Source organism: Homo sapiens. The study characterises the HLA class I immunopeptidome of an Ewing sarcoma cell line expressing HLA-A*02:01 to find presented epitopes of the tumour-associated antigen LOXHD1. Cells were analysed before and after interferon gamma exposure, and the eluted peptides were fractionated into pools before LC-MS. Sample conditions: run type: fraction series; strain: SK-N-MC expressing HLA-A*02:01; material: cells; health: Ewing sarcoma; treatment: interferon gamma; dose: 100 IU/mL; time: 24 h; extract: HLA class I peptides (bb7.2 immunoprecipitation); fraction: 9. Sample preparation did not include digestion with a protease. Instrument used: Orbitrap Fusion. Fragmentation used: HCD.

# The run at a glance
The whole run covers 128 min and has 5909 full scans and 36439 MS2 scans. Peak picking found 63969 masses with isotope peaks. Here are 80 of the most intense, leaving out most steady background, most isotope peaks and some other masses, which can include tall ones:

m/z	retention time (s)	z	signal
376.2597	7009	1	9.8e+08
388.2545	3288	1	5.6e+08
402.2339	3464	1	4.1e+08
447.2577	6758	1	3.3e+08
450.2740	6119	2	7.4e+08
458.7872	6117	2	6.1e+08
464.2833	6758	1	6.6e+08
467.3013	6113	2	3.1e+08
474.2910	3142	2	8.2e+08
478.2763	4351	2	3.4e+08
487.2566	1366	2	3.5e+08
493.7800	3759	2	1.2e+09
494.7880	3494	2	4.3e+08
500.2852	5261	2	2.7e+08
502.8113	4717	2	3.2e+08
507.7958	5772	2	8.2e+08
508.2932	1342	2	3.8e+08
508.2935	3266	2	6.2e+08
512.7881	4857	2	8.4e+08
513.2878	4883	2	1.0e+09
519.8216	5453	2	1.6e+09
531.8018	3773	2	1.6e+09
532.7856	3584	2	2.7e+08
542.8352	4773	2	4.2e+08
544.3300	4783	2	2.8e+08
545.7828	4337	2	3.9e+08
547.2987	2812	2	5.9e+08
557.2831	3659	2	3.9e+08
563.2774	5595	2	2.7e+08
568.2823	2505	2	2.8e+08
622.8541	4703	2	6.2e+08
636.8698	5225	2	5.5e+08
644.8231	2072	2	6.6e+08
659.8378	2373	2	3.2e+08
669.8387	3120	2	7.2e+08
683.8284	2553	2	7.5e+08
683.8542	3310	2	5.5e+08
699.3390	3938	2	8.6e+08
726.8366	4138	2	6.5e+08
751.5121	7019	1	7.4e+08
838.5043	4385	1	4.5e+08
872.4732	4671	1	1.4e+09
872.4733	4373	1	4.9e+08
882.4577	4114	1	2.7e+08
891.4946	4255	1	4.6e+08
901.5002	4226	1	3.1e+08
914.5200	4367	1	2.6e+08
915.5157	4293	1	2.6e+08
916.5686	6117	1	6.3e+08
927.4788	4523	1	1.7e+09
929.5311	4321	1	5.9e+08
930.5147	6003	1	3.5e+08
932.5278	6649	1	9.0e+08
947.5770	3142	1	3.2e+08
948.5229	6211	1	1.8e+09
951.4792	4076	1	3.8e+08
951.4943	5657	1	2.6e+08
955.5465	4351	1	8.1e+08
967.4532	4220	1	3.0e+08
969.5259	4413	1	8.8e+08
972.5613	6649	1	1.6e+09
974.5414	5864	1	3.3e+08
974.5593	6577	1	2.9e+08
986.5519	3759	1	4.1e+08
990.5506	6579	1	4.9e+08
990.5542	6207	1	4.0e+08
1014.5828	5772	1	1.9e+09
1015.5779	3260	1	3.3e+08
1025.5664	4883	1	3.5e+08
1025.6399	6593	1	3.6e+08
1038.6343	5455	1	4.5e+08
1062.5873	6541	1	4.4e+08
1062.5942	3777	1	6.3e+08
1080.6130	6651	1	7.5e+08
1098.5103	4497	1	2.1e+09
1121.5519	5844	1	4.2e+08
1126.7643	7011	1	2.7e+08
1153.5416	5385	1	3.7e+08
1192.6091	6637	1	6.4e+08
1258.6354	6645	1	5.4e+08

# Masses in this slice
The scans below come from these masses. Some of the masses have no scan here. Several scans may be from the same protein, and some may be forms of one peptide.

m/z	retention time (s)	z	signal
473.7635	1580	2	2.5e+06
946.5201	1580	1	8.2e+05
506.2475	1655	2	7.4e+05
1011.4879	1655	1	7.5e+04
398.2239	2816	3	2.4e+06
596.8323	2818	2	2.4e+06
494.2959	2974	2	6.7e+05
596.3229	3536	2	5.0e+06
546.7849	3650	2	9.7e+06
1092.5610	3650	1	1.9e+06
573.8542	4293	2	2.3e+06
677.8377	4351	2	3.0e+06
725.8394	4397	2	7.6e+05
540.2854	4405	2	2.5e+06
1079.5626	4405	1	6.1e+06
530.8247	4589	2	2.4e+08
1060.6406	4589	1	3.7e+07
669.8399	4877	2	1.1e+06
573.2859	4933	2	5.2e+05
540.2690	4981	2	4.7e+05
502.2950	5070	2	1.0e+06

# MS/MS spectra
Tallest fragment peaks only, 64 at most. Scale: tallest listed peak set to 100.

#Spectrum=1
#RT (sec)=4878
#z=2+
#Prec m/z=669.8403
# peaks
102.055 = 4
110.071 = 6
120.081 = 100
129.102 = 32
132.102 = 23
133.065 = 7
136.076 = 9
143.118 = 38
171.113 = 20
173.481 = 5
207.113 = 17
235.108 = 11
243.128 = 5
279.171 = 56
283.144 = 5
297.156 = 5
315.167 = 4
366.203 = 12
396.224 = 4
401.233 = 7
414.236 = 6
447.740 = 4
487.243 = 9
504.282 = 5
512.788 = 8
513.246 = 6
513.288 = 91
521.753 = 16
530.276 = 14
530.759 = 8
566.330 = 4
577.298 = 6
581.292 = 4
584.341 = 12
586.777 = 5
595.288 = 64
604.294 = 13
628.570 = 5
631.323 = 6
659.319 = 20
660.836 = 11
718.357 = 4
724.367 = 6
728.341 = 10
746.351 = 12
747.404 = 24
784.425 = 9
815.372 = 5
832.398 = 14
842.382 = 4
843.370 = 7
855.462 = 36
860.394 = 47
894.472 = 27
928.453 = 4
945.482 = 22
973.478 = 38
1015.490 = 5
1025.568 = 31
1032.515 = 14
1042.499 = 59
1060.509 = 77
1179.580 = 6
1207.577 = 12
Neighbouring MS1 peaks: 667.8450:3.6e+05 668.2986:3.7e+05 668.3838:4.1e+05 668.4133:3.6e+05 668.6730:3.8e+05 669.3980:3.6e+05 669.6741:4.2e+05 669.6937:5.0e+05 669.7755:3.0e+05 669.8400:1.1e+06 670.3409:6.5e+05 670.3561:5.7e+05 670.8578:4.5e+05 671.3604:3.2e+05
Ion assignments:
102.055: imm(E)
120.081: imm(F)
132.102: y1
207.113: int(SF-CO)
235.108: int(SF)
279.171: y2
297.156: int(SNL-H2O)
315.167: int(SNL)
366.203: y3
401.233: b3
487.243: b8^2+
513.246: b4-NH3
521.753: b9-H2O^2+
530.276: b4
530.759: b9^2+
595.288: b10-H2O^2+
604.294: b10^2+
631.323: a5
659.319: b5
660.836: prec-H2O^2+
718.357: a6
728.341: b6-H2O
746.351: b6
832.398: a7
842.382: b7-H2O
843.370: b7-NH3
860.394: b7
945.482: a8
973.478: b8
1032.515: a9
1042.499: b9-H2O
1060.509: b9
1179.580: a10
1207.577: b10
Candidate: RMLEESNLSFL (confidence 99%)
From: Caspase-8 (CASP8, Q14790)

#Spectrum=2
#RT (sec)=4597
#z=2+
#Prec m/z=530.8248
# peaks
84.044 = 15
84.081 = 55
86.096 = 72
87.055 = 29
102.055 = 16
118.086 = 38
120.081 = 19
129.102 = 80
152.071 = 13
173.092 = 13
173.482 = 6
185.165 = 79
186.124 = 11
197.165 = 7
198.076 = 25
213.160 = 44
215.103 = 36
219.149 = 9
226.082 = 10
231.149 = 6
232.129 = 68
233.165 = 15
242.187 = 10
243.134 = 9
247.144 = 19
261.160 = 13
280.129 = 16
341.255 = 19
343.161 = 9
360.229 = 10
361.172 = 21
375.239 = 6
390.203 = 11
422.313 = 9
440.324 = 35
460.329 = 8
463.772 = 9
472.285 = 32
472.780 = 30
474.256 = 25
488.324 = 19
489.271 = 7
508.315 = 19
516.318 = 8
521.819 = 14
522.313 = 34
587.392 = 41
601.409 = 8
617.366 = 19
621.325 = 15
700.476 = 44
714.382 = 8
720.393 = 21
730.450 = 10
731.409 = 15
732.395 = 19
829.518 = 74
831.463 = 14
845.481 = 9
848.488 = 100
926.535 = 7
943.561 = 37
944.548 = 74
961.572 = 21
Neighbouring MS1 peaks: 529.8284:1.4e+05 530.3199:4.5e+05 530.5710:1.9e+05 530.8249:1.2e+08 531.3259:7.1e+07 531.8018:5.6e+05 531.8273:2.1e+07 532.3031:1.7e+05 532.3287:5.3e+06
Ion assignments:
84.044: imm(E-H2O)
84.081: imm(K-NH3)
86.096: imm(L/I)
87.055: imm(N)
102.055: imm(E)
118.086: y1
120.081: imm(F)
185.165: a2
213.160: b2
215.103: y2-NH3
219.149: int(VF-CO)
232.129: y2
233.165: int(FL-CO)
242.187: int(LK)
243.134: int(LE)
247.144: int(VF)
261.160: int(FL)
341.255: b3
343.161: y3-H2O
360.229: int(VFL)
361.172: y3
375.239: int(KVF)
390.203: int(FLE)
422.313: b4-H2O
440.324: b4
463.772: b8-NH3^2+
472.285: b8^2+
472.780: y8-NH3^2+
474.256: y4
488.324: int(LKVF)
489.271: int(VFLE)
521.819: prec-H2O^2+
522.313: prec-NH3^2+
587.392: b5
621.325: y5
700.476: b6
720.393: y6
829.518: b7
831.463: y7-NH3
848.488: y7
926.535: b8-NH3
943.561: b8
944.548: y8-NH3
961.572: y8
Candidate: VLKVFLENV (confidence 99%)
From: Histone H4 (H4C1, P62805)

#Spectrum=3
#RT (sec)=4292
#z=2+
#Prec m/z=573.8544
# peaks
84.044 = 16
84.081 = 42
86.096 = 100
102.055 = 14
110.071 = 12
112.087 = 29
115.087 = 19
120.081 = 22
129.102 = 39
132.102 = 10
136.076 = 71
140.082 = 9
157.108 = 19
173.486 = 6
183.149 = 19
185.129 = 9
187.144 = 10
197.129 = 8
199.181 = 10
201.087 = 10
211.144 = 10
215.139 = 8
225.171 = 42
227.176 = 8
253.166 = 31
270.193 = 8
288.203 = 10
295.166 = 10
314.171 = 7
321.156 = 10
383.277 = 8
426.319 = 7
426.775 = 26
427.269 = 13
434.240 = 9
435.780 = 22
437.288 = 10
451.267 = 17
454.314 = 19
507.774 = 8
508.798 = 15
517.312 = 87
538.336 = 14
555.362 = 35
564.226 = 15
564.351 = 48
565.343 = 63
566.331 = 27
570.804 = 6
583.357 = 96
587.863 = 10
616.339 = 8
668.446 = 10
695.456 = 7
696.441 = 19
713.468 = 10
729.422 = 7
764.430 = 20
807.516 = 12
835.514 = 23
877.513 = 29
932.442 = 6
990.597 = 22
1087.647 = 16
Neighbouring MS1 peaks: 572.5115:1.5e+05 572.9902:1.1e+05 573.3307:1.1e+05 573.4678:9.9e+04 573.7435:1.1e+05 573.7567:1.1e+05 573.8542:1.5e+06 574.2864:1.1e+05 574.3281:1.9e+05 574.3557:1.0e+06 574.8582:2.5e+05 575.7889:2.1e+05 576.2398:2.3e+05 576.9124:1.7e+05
Ion assignments:
84.044: imm(E-H2O)
86.096: imm(L/I)
102.055: imm(E)
112.087: imm(R-NH3)
132.102: y1
136.076: imm(Y)
185.129: int(LA)
199.181: int(LL-CO)
201.087: int(AE)
227.176: int(LL)
253.166: b2-NH3
270.193: b2
295.166: y2
314.171: int(LAE)
383.277: b3
426.319: a4
426.775: b7^2+
434.240: y3-NH3
437.288: b4-NH3
451.267: y3
454.314: b4
555.362: a5
564.351: y4
565.343: prec-NH3^2+
566.331: b5-NH3
583.357: b5
668.446: a6
696.441: b6
764.430: y6
835.514: b7-NH3
877.513: y7
990.597: y8
Candidate: RLLAEIRYL (confidence 99%)
From: Actin-related protein 10 (ACTR10, Q9NZ32)

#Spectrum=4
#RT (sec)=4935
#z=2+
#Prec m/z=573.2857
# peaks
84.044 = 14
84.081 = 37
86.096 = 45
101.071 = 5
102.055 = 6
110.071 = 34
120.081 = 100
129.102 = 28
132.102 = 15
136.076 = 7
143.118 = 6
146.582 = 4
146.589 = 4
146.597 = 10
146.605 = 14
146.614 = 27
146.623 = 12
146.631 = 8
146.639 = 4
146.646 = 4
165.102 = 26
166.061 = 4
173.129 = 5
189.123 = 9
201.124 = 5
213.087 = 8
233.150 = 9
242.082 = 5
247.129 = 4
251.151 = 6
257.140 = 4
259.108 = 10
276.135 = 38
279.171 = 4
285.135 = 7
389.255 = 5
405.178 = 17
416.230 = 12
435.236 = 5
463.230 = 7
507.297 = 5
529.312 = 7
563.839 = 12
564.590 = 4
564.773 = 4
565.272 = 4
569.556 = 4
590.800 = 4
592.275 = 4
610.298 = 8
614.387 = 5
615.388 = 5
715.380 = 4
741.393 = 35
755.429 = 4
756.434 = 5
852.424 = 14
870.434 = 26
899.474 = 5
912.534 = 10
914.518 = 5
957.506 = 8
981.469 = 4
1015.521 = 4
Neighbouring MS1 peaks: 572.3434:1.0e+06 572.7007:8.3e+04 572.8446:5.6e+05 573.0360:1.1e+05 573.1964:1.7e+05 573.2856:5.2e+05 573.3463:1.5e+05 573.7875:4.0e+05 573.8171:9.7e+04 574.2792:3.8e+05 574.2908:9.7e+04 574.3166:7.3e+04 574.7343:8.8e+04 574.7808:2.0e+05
Ion assignments:
84.044: imm(E-H2O)
86.096: imm(L/I)
101.071: imm(Q)
102.055: imm(E)
110.071: imm(H)
120.081: imm(F)
132.102: y1
213.087: int(PD)
251.151: int(IH)
257.140: int(HF-CO)
259.108: b2-NH3
276.135: b2
279.171: y2
285.135: int(HF)
405.178: b3
416.230: y3
463.230: int(PDIH)
529.312: y4
564.773: prec-NH3^2+
565.272: prec-NH3^2+ M+1
610.298: int(PDIHF)
741.393: y6
852.424: y7-H2O
870.434: y7
981.469: y8-NH3
Candidate: FQEPDIHFL (confidence 99%)
From: Phosphatidylinositol polyphosphate 5-phosphatase type IV (INPP5E, Q9NRR6)

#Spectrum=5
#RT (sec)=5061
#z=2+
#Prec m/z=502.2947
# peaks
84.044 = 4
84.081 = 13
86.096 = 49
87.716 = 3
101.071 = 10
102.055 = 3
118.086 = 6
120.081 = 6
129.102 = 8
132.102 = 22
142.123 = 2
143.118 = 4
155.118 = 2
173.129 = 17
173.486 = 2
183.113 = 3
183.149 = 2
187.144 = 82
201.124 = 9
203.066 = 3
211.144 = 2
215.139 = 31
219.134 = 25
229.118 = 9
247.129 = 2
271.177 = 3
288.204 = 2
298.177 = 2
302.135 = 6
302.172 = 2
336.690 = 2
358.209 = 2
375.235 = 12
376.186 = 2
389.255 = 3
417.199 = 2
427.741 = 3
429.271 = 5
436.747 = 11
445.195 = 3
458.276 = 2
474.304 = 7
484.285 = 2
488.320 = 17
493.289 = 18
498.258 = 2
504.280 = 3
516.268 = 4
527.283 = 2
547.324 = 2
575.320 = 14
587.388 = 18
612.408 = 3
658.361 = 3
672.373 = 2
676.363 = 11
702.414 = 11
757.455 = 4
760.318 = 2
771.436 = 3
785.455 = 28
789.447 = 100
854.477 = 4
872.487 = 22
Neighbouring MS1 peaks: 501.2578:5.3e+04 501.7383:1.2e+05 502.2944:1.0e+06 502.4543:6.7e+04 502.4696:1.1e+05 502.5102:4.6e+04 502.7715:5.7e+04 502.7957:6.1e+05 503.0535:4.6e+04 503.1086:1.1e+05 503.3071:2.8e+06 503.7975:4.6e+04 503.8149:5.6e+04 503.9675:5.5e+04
Ion assignments:
86.096: imm(L/I)
132.102: y1
173.129: int(LS-CO)
183.113: int(LS-H2O)
187.144: a2
201.124: int(LS)
203.066: int(SD)
215.139: b2
271.177: y2-NH3
288.204: y2
302.135: int(SDV)
302.172: b3
358.209: y3-NH3
375.235: y3
417.199: b4
427.741: b8-H2O^2+
436.747: b8^2+
488.320: y4
493.289: prec-H2O^2+
498.258: b5-H2O
516.268: b5
587.388: y5
702.414: y6
771.436: y7-H2O
789.447: y7
854.477: b8-H2O
872.487: b8
Candidate: TLSDVLSRL (confidence 99%)
From: Protein furry homolog-like (FRYL, O94915)
Likely co-fragmented peptide: KLFDAPLSI [z=2] - y2 219.134, b3 389.255, y4 429.271, b4 504.280, b5 575.320, b6 672.373, b7 785.455

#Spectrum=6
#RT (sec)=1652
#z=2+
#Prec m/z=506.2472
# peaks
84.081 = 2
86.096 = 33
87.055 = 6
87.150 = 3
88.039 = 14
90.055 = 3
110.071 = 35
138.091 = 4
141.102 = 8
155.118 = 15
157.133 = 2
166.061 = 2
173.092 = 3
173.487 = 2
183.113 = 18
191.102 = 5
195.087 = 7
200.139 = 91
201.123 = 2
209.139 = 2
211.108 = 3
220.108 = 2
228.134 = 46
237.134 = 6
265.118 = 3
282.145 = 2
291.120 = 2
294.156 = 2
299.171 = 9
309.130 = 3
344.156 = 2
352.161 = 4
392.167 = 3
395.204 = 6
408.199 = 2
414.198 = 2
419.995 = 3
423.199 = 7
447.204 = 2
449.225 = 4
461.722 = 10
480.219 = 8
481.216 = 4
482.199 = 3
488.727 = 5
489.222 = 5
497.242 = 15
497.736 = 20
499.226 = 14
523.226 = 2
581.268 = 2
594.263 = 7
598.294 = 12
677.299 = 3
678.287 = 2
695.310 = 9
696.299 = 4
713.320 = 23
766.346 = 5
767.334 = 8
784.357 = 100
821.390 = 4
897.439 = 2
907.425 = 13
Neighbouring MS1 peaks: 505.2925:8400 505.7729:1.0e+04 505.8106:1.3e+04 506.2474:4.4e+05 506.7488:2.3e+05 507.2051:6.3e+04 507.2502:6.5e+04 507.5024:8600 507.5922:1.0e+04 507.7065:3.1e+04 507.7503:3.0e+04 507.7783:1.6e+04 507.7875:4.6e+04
Ion assignments:
86.096: imm(L/I)
87.055: a1
88.039: imm(D)
90.055: y1
110.071: imm(H)
173.092: y2-H2O
191.102: y2
195.087: int(HG)
200.139: a2
209.139: int(VH-CO)
211.108: b2-NH3
228.134: b2
237.134: int(VH)
282.145: b3-NH3
294.156: int(VHG)
299.171: b3
309.130: int(HGN)
344.156: y4-H2O
352.161: int(DVH)
408.199: int(VHGN)
414.198: b4
423.199: int(ADVH)
449.225: y9^2+
461.722: b9^2+
481.216: y5-H2O
482.199: y5-NH3
497.242: prec-H2O^2+
497.736: prec-NH3^2+
499.226: y5
581.268: y6-NH3
598.294: y6
695.310: y7-H2O
696.299: y7-NH3
713.320: y7
766.346: y8-H2O
767.334: y8-NH3
784.357: y8
821.390: b8
897.439: y9
Candidate: NLADVHGNTA (confidence 99%)
From: Ankyrin repeat domain-containing protein 26 (ANKRD26, Q9UPS8)

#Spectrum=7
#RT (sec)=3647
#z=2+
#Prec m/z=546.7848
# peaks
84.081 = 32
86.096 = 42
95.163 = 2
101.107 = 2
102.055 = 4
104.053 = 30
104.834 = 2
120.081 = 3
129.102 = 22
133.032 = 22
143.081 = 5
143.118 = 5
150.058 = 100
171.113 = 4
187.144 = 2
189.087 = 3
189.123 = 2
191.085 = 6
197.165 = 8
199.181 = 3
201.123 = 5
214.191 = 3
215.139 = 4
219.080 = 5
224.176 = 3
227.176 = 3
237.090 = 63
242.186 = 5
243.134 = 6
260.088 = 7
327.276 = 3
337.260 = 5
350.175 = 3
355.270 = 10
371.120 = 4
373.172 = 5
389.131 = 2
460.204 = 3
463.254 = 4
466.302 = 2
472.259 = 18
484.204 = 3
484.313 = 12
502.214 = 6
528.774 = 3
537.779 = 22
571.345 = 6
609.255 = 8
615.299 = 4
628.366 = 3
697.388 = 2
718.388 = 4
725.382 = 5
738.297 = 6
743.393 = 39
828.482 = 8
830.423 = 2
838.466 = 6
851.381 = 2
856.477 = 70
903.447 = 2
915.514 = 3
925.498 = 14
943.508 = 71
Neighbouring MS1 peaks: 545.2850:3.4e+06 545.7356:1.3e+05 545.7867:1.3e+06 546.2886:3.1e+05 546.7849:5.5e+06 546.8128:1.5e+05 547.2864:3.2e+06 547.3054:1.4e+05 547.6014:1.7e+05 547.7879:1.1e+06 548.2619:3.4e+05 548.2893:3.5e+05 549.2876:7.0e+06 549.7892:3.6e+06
Ion assignments:
84.081: imm(K-NH3)
86.096: imm(L/I)
101.107: a1
102.055: imm(E)
104.053: imm(M)
150.058: y1
199.181: int(LL-CO)
201.123: int(LS)
214.191: a2
215.139: int(LE-CO)
219.080: y2-H2O
224.176: b2-H2O
227.176: int(LL)
237.090: y2
242.186: b2
243.134: int(LE)
260.088: int(SGD)
327.276: a3
337.260: b3-H2O
350.175: y3
355.270: b3
373.172: int(SGDL)
389.131: int(ESGD)
463.254: b9-H2O^2+
466.302: b4-H2O
472.259: b9^2+
484.313: b4
537.779: prec-H2O^2+
571.345: b5
609.255: y6
628.366: b6
725.382: b7-H2O
738.297: y7
743.393: b7
828.482: a8
838.466: b8-H2O
851.381: y8
856.477: b8
915.514: a9
925.498: b9-H2O
943.508: b9
Candidate: KLLESGDLSM (confidence 99%)
From: AP-3 complex subunit delta-1 (AP3D1, O14617)

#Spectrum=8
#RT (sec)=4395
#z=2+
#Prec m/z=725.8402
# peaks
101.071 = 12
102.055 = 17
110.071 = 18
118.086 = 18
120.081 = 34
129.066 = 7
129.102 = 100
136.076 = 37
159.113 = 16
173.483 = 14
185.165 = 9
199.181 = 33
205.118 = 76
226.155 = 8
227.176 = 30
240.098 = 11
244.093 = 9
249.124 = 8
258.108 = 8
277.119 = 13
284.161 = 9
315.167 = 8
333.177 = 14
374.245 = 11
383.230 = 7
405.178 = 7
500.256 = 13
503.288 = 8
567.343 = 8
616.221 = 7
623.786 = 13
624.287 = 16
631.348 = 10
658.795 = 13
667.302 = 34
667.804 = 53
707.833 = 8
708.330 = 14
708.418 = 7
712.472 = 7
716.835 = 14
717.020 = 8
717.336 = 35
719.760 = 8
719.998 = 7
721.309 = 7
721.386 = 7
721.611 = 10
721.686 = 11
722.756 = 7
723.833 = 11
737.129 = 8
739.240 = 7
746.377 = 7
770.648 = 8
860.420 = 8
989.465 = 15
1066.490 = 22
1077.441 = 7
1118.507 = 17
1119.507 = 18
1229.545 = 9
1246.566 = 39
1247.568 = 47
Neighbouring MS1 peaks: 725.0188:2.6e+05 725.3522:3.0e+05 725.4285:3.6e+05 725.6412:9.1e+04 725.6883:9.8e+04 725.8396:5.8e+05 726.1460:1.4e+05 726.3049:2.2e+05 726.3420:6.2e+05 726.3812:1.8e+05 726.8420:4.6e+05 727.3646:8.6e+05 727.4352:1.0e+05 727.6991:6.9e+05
Ion assignments:
101.071: imm(Q)
102.055: imm(E)
118.086: y1
120.081: imm(F)
199.181: a2
205.118: y2
227.176: b2
315.167: y3-H2O
333.177: y3
374.245: b3
405.178: int(FEQ)
503.288: b4
631.348: b5
716.835: prec-H2O^2+
717.336: prec-NH3^2+
746.377: b6
860.420: b7
989.465: b8
1077.441: y9
1118.507: b9
1119.507: b9 M+1
1229.545: b10-NH3
1246.566: b10
1247.568: b10 M+1
Candidate: ILFEQDNEEQSV (confidence 99%)
From: Actin-related protein 10 (ACTR10, Q9NZ32)

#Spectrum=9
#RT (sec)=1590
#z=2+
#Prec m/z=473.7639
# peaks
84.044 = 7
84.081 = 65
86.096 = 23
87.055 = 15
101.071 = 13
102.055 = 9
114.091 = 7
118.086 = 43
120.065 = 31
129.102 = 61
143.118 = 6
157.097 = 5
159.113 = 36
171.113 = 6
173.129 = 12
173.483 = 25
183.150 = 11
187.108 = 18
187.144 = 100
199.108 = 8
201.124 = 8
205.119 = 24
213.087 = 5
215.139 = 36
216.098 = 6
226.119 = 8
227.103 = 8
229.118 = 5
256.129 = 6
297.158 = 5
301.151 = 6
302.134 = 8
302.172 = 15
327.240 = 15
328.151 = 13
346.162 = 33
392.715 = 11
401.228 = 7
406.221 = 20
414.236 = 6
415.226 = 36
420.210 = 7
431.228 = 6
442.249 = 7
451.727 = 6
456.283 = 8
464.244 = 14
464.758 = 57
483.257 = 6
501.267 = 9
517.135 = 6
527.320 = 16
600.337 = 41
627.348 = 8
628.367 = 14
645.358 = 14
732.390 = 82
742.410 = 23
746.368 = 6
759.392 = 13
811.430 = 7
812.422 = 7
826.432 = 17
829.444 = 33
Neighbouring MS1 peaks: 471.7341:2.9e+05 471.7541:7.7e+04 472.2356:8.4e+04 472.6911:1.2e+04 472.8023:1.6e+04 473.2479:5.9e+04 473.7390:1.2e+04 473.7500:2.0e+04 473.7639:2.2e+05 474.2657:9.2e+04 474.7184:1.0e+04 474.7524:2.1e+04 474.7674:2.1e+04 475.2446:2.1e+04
Ion assignments:
84.044: imm(E-H2O)
84.081: imm(K-NH3)
87.055: imm(N)
102.055: imm(E)
118.086: y1
187.108: y2-H2O
205.119: y2
301.151: y3-H2O
302.134: y3-NH3
327.240: b3
406.221: b8-H2O^2+
415.226: b8^2+
420.210: y4
456.283: b4
464.758: prec-H2O^2+
527.320: b5
628.367: b6
742.410: b7
811.430: b8-H2O
812.422: b8-NH3
829.444: b8
Candidate: KVVEATNSV (confidence 99%)
From: Transcriptional regulator ATRX (ATRX, P46100)

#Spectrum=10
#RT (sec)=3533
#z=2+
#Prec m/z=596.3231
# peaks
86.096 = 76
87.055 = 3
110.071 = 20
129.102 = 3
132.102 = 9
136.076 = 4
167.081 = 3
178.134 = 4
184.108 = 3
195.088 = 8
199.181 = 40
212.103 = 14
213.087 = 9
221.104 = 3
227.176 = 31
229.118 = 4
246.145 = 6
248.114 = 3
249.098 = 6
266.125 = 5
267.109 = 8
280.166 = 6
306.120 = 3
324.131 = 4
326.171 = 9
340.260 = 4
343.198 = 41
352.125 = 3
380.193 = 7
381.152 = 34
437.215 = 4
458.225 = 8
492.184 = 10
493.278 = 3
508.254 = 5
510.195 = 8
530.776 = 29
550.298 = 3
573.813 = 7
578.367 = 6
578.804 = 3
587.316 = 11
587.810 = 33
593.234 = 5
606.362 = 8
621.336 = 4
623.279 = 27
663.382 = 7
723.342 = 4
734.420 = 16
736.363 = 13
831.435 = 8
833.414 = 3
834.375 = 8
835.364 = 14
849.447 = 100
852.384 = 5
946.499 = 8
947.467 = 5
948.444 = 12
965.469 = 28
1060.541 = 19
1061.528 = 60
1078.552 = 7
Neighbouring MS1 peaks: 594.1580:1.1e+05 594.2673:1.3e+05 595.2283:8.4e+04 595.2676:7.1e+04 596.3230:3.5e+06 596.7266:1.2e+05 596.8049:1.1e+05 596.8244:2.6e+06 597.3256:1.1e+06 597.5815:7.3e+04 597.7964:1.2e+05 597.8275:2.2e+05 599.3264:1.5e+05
Ion assignments:
86.096: imm(L/I)
87.055: imm(N)
110.071: imm(H)
132.102: y1
184.108: int(PN-CO)
195.088: int(HG)
199.181: a2
212.103: int(PN)
213.087: int(DP)
227.176: b2
229.118: y2-NH3
246.145: y2
249.098: int(EH-H2O)
266.125: int(HGA)
267.109: int(EH)
306.120: int(EHG-H2O)
324.131: int(EHG)
326.171: y3-NH3
340.260: b3
343.198: y3
380.193: int(LEH)
381.152: int(HGAD)
437.215: int(LEHG)
458.225: y4
493.278: int(LLEH)
530.776: b10^2+
578.367: a5
587.316: prec-H2O^2+
587.810: prec-NH3^2+
606.362: b5
663.382: b6
723.342: y7
734.420: b7
831.435: b8-H2O
834.375: y8-H2O
835.364: y8-NH3
849.447: b8
852.384: y8
946.499: b9
947.467: y9-H2O
948.444: y9-NH3
965.469: y9
1060.541: b10
1061.528: y10-NH3
1078.552: y10
Candidate: ILLEHGADPNL (confidence 99%)
From: Ankyrin repeat domain-containing protein 26 (ANKRD26, Q9UPS8)

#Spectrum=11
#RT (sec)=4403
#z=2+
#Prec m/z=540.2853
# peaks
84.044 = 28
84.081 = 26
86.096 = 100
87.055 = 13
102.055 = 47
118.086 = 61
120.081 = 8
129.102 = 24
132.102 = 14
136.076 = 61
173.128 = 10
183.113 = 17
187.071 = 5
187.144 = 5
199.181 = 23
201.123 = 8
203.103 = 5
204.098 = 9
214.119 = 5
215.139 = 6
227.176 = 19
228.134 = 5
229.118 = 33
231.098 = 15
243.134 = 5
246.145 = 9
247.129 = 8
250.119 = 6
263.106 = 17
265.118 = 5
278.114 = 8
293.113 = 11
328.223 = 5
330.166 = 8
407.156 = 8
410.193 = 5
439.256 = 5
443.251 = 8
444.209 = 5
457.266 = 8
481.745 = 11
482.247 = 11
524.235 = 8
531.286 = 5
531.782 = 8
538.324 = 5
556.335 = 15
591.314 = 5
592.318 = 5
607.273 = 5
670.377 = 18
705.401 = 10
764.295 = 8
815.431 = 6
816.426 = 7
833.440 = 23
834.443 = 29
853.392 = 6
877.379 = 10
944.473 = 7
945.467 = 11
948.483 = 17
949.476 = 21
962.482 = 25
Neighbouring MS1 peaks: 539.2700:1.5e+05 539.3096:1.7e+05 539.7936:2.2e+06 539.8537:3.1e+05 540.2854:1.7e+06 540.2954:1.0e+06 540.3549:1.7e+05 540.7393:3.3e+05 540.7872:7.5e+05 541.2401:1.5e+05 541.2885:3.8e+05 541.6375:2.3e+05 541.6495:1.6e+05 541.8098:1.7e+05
Ion assignments:
84.044: imm(E-H2O)
86.096: imm(L/I)
87.055: imm(N)
102.055: imm(E)
118.086: y1
136.076: imm(Y)
187.144: int(LT-CO)
199.181: a2
203.103: int(TE-CO)
214.119: int(VN)
215.139: int(LT)
227.176: b2
229.118: y2-H2O
231.098: int(TE)
247.129: y2
250.119: int(NY-CO)
265.118: int(YE-CO)
278.114: int(NY)
293.113: int(YE)
328.223: b3
330.166: int(TEV)
407.156: int(NYE)
410.193: y3
439.256: b4-H2O
443.251: int(LTEV)
444.209: int(TEVN)
457.266: b4
524.235: y4
538.324: b5-H2O
556.335: b5
670.377: b6
815.431: b7-H2O
833.440: b7
853.392: y7
944.473: b8-H2O
962.482: b8
Candidate: ILTEVNYEV (confidence 99%)
From: Caspase-8 (CASP8, Q14790)

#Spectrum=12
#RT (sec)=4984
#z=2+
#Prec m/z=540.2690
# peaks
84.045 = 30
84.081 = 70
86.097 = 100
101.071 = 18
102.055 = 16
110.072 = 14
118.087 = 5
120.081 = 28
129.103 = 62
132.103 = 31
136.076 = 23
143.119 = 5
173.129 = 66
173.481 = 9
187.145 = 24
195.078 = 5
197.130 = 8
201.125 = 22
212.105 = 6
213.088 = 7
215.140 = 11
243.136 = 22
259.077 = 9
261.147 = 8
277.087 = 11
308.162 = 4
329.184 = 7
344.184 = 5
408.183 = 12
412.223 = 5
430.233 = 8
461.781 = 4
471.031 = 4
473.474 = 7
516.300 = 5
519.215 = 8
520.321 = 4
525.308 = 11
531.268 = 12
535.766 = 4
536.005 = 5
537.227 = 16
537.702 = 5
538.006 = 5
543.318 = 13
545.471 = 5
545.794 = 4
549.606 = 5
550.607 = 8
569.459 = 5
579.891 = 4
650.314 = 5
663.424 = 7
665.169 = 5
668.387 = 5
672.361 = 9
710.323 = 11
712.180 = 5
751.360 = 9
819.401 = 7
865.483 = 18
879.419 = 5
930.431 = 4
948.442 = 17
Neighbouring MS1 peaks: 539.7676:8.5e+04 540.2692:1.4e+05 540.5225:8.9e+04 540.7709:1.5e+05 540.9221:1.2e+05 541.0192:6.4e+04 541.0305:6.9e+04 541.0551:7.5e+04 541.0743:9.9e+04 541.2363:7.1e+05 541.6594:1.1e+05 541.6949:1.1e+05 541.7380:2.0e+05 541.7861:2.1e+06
Ion assignments:
84.045: imm(E-H2O)
86.097: imm(L/I)
101.071: imm(Q)
102.055: imm(E)
132.103: y1
173.129: a2
187.145: int(TL-CO)
197.130: int(TL-H2O)
201.125: b2
215.140: int(TL)
243.136: y2-H2O
259.077: int(EM(+15.99)-H2O)
261.147: y2
277.087: int(EM(+15.99))
329.184: b3
344.184: y3-CH4SO
408.183: y3
412.223: b4-H2O
430.233: b4
519.215: y4-H2O
525.308: b5-H2O
531.268: prec-H2O^2+
537.227: y4
543.318: b5
650.314: y5
672.361: b6
751.360: y6
819.401: b7
879.419: y7
930.431: b8-H2O
948.442: b8
Candidate: SLQTLEM(+15.99)EL (confidence 99%)
From: Ankyrin repeat domain-containing protein 26 (ANKRD26, Q9UPS8)

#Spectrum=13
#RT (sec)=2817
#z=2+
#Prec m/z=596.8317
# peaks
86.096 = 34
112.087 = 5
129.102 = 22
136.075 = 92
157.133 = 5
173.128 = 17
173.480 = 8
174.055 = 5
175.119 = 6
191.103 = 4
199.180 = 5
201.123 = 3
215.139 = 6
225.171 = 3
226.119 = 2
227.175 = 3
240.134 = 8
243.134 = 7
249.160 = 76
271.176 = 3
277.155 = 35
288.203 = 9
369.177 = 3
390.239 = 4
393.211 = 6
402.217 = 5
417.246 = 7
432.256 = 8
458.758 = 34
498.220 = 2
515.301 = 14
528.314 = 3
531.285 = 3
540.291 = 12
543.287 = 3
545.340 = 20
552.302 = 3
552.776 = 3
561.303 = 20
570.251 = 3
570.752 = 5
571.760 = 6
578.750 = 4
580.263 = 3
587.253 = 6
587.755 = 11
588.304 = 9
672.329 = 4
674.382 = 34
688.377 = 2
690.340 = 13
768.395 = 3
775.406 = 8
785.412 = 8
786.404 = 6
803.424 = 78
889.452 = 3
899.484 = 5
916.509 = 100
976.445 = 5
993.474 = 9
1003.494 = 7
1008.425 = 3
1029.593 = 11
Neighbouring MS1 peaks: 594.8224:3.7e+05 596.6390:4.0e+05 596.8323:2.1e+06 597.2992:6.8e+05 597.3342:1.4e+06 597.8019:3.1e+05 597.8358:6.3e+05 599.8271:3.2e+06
Ion assignments:
86.096: imm(L/I)
112.087: imm(R-NH3)
136.075: imm(Y)
199.180: int(LL-CO)
215.139: int(LE-CO)
227.175: int(LL)
243.134: int(LE)
249.160: a2
271.176: y2-NH3
277.155: b2
288.203: y2
390.239: b3
393.211: y6-H2O^2+
402.217: y6^2+
417.246: y3
458.758: y7^2+
515.301: y8^2+
528.314: y4-NH3
531.285: b8^2+
543.287: int(EKER)
545.340: y4
674.382: y5
785.412: y6-H2O
786.404: y6-NH3
803.424: y6
899.484: y7-NH3
916.509: y7
1029.593: y8
Candidate: YLLEEKERL (confidence 99%)
From: Afadin- and alpha-actinin-binding protein (SSX2IP, Q9Y2D8)

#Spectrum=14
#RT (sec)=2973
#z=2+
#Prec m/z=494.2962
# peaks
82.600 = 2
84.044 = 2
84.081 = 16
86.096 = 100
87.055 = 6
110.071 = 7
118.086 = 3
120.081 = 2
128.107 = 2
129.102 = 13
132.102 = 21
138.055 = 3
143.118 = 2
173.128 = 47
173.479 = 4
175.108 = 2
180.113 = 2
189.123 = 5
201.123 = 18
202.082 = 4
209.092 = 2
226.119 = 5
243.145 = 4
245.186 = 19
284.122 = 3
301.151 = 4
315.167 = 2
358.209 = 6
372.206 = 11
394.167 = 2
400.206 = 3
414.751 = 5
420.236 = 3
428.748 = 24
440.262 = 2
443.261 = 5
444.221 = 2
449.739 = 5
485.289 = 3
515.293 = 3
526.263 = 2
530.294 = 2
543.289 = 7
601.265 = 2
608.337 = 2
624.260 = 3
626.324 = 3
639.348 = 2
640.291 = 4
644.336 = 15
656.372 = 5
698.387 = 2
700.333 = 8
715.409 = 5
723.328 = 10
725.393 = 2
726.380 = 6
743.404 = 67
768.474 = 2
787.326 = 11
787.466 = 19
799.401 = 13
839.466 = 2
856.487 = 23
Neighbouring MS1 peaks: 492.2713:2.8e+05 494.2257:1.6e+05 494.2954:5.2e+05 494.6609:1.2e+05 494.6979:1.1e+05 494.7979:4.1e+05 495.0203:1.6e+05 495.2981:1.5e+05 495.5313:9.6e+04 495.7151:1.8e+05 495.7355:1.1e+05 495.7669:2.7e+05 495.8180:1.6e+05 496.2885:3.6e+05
Ion assignments:
84.081: imm(K-NH3)
86.096: imm(L/I)
87.055: imm(N)
132.102: y1
173.128: a2
201.123: b2
202.082: int(SN)
243.145: int(NK)
245.186: y2
301.151: int(SNV)
315.167: b3
372.206: b7^2+
420.236: b8-NH3^2+
428.748: b8^2+
443.261: b4
444.221: int(NKSN)
485.289: prec-H2O^2+
530.294: b5
626.324: b6-H2O
644.336: b6
715.409: a7
725.393: b7-H2O
726.380: b7-NH3
743.404: b7
787.466: y7
839.466: b8-NH3
856.487: b8
Candidate: SLNKSNVLL (confidence 99%)
From: Centriolar coiled-coil protein of 110 kDa (CCP110, O43303)

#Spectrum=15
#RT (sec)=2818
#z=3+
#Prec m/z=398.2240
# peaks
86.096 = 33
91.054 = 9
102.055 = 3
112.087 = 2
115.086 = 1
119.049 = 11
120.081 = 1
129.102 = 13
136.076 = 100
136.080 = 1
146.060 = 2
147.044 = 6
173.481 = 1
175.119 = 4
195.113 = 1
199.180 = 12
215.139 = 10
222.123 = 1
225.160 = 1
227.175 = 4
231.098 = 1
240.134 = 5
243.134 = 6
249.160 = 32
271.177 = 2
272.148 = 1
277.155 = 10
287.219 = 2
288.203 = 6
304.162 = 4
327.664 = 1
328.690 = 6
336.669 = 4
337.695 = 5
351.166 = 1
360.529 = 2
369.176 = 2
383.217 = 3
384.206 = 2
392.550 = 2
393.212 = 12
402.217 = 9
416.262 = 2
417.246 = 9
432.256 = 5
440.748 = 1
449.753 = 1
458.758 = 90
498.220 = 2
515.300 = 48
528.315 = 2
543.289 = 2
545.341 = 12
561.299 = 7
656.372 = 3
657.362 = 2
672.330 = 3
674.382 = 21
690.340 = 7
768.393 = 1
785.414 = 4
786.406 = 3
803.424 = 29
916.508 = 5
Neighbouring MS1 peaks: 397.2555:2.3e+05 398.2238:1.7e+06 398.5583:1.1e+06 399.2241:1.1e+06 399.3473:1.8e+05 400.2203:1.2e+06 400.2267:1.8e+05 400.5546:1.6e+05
The same neutral mass as scan 13, in a different charge state and at about the same time. Shared peaks include scan 13's y3, y4, y5, y6, y6^2+, y7, y7^2+ and y8^2+.
Ion assignments:
86.096: imm(L/I)
102.055: imm(E)
112.087: imm(R-NH3)
136.076: imm(Y)
199.180: int(LL-CO)
215.139: int(LE-CO)
227.175: int(LL)
243.134: int(LE)
249.160: a2
271.177: y2-NH3
277.155: b2
288.203: y2
328.690: y5-H2O^2+
337.695: y5^2+
392.550: prec-NH3^3+
393.212: y6-H2O^2+
402.217: y6^2+
417.246: y3
449.753: y7-H2O^2+
458.758: y7^2+
515.300: y8^2+
528.315: y4-NH3
543.289: int(EKER)
545.341: y4
656.372: y5-H2O
657.362: y5-NH3
674.382: y5
785.414: y6-H2O
786.406: y6-NH3
803.424: y6
916.508: y7
Candidate: YLLEEKERL (confidence 99%)
From: Afadin- and alpha-actinin-binding protein (SSX2IP, Q9Y2D8)

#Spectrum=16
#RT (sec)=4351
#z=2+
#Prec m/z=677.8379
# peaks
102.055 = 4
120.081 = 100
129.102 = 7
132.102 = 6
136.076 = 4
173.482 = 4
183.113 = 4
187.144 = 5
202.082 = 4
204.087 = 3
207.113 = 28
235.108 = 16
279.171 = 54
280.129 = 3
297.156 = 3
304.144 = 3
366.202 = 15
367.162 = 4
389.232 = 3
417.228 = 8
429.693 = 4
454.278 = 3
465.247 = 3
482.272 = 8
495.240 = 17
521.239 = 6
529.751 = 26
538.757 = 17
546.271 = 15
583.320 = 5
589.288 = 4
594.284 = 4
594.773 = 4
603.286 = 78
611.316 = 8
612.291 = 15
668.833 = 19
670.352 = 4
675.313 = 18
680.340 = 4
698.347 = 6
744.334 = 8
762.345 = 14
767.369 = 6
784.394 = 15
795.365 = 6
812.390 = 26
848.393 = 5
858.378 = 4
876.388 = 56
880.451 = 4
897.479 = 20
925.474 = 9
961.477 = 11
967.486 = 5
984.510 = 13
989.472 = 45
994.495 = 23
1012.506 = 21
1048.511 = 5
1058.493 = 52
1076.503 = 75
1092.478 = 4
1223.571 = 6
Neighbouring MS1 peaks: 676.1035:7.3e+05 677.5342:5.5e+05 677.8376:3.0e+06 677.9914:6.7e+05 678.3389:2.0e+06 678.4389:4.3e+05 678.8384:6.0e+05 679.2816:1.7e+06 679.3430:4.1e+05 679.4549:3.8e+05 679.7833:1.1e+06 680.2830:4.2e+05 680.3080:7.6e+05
Relative to scan 1, the neutral mass is about 16.00 Da heavier. Shared peaks include that scan's y1, y2 and y3. Moved by the same mass: that scan's b3 to 417.228, b4 to 546.271, b5 to 675.313, b6 to 762.345, b7 to 876.388.
Ion assignments:
102.055: imm(E)
120.081: imm(F)
132.102: y1
202.082: int(SN)
207.113: int(SF-CO)
235.108: int(SF)
279.171: y2
304.144: b2
366.202: y3
389.232: a3
417.228: b3
429.693: b7-H2O^2+
482.272: b4-CH4SO
495.240: b8^2+
529.751: b9-H2O^2+
538.757: b9^2+
546.271: b4
603.286: b10-H2O^2+
611.316: b5-CH4SO
612.291: b10^2+
668.833: prec-H2O^2+
675.313: b5
698.347: b6-CH4SO
744.334: b6-H2O
762.345: b6
812.390: b7-CH4SO
848.393: a7
858.378: b7-H2O
876.388: b7
925.474: b8-CH4SO
961.477: a8
989.472: b8
1012.506: b9-CH4SO
1048.511: a9
1058.493: b9-H2O
1076.503: b9
1223.571: b10
Candidate: RM(+15.99)LEESNLSFL (confidence 99%)
From: Caspase-8 (CASP8, Q14790)

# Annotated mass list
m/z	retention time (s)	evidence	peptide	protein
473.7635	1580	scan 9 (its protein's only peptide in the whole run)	KVVEATNSV	ATRX (rests on one peptide)
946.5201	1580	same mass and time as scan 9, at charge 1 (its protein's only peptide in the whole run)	KVVEATNSV	ATRX (rests on one peptide)
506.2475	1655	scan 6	NLADVHGNTA	ANKRD26
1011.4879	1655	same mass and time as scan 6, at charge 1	NLADVHGNTA	ANKRD26
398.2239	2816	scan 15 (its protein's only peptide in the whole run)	YLLEEKERL	SSX2IP (rests on one peptide)
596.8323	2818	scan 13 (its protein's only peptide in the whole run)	YLLEEKERL	SSX2IP (rests on one peptide)
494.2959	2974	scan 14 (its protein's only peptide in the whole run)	SLNKSNVLL	CCP110 (rests on one peptide)
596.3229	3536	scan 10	ILLEHGADPNL	ANKRD26
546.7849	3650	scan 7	KLLESGDLSM	AP3D1
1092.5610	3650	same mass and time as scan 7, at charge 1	KLLESGDLSM	AP3D1
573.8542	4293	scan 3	RLLAEIRYL	ACTR10
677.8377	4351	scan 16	RM(+15.99)LEESNLSFL	CASP8
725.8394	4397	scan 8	ILFEQDNEEQSV	ACTR10
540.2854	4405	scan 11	ILTEVNYEV	CASP8
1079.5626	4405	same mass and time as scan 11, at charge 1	ILTEVNYEV	CASP8
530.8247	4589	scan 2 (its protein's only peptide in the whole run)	VLKVFLENV	H4C1 (rests on one peptide)
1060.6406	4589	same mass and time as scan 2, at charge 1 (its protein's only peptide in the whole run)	VLKVFLENV	H4C1 (rests on one peptide)
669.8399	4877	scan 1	RMLEESNLSFL	CASP8
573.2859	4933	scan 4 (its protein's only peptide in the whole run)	FQEPDIHFL	INPP5E (rests on one peptide)
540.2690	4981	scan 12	SLQTLEM(+15.99)EL	ANKRD26
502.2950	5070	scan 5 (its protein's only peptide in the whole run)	TLSDVLSRL	FRYL (rests on one peptide)

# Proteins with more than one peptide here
- Scans 1, 11 and 16: 2 peptides of Caspase-8 (CASP8, Q14790). These scans cover residues 52-62 and 442-450 of its 479 residues.
- Scans 3 and 8: 2 peptides of Actin-related protein 10 (ACTR10, Q9NZ32). These scans cover residues 269-280 and 318-326 of its 417 residues.
- Scans 6, 10 and 12: 3 peptides of Ankyrin repeat domain-containing protein 26 (ANKRD26, Q9UPS8). These scans cover residues 131-149 and 836-844 of its 1710 residues.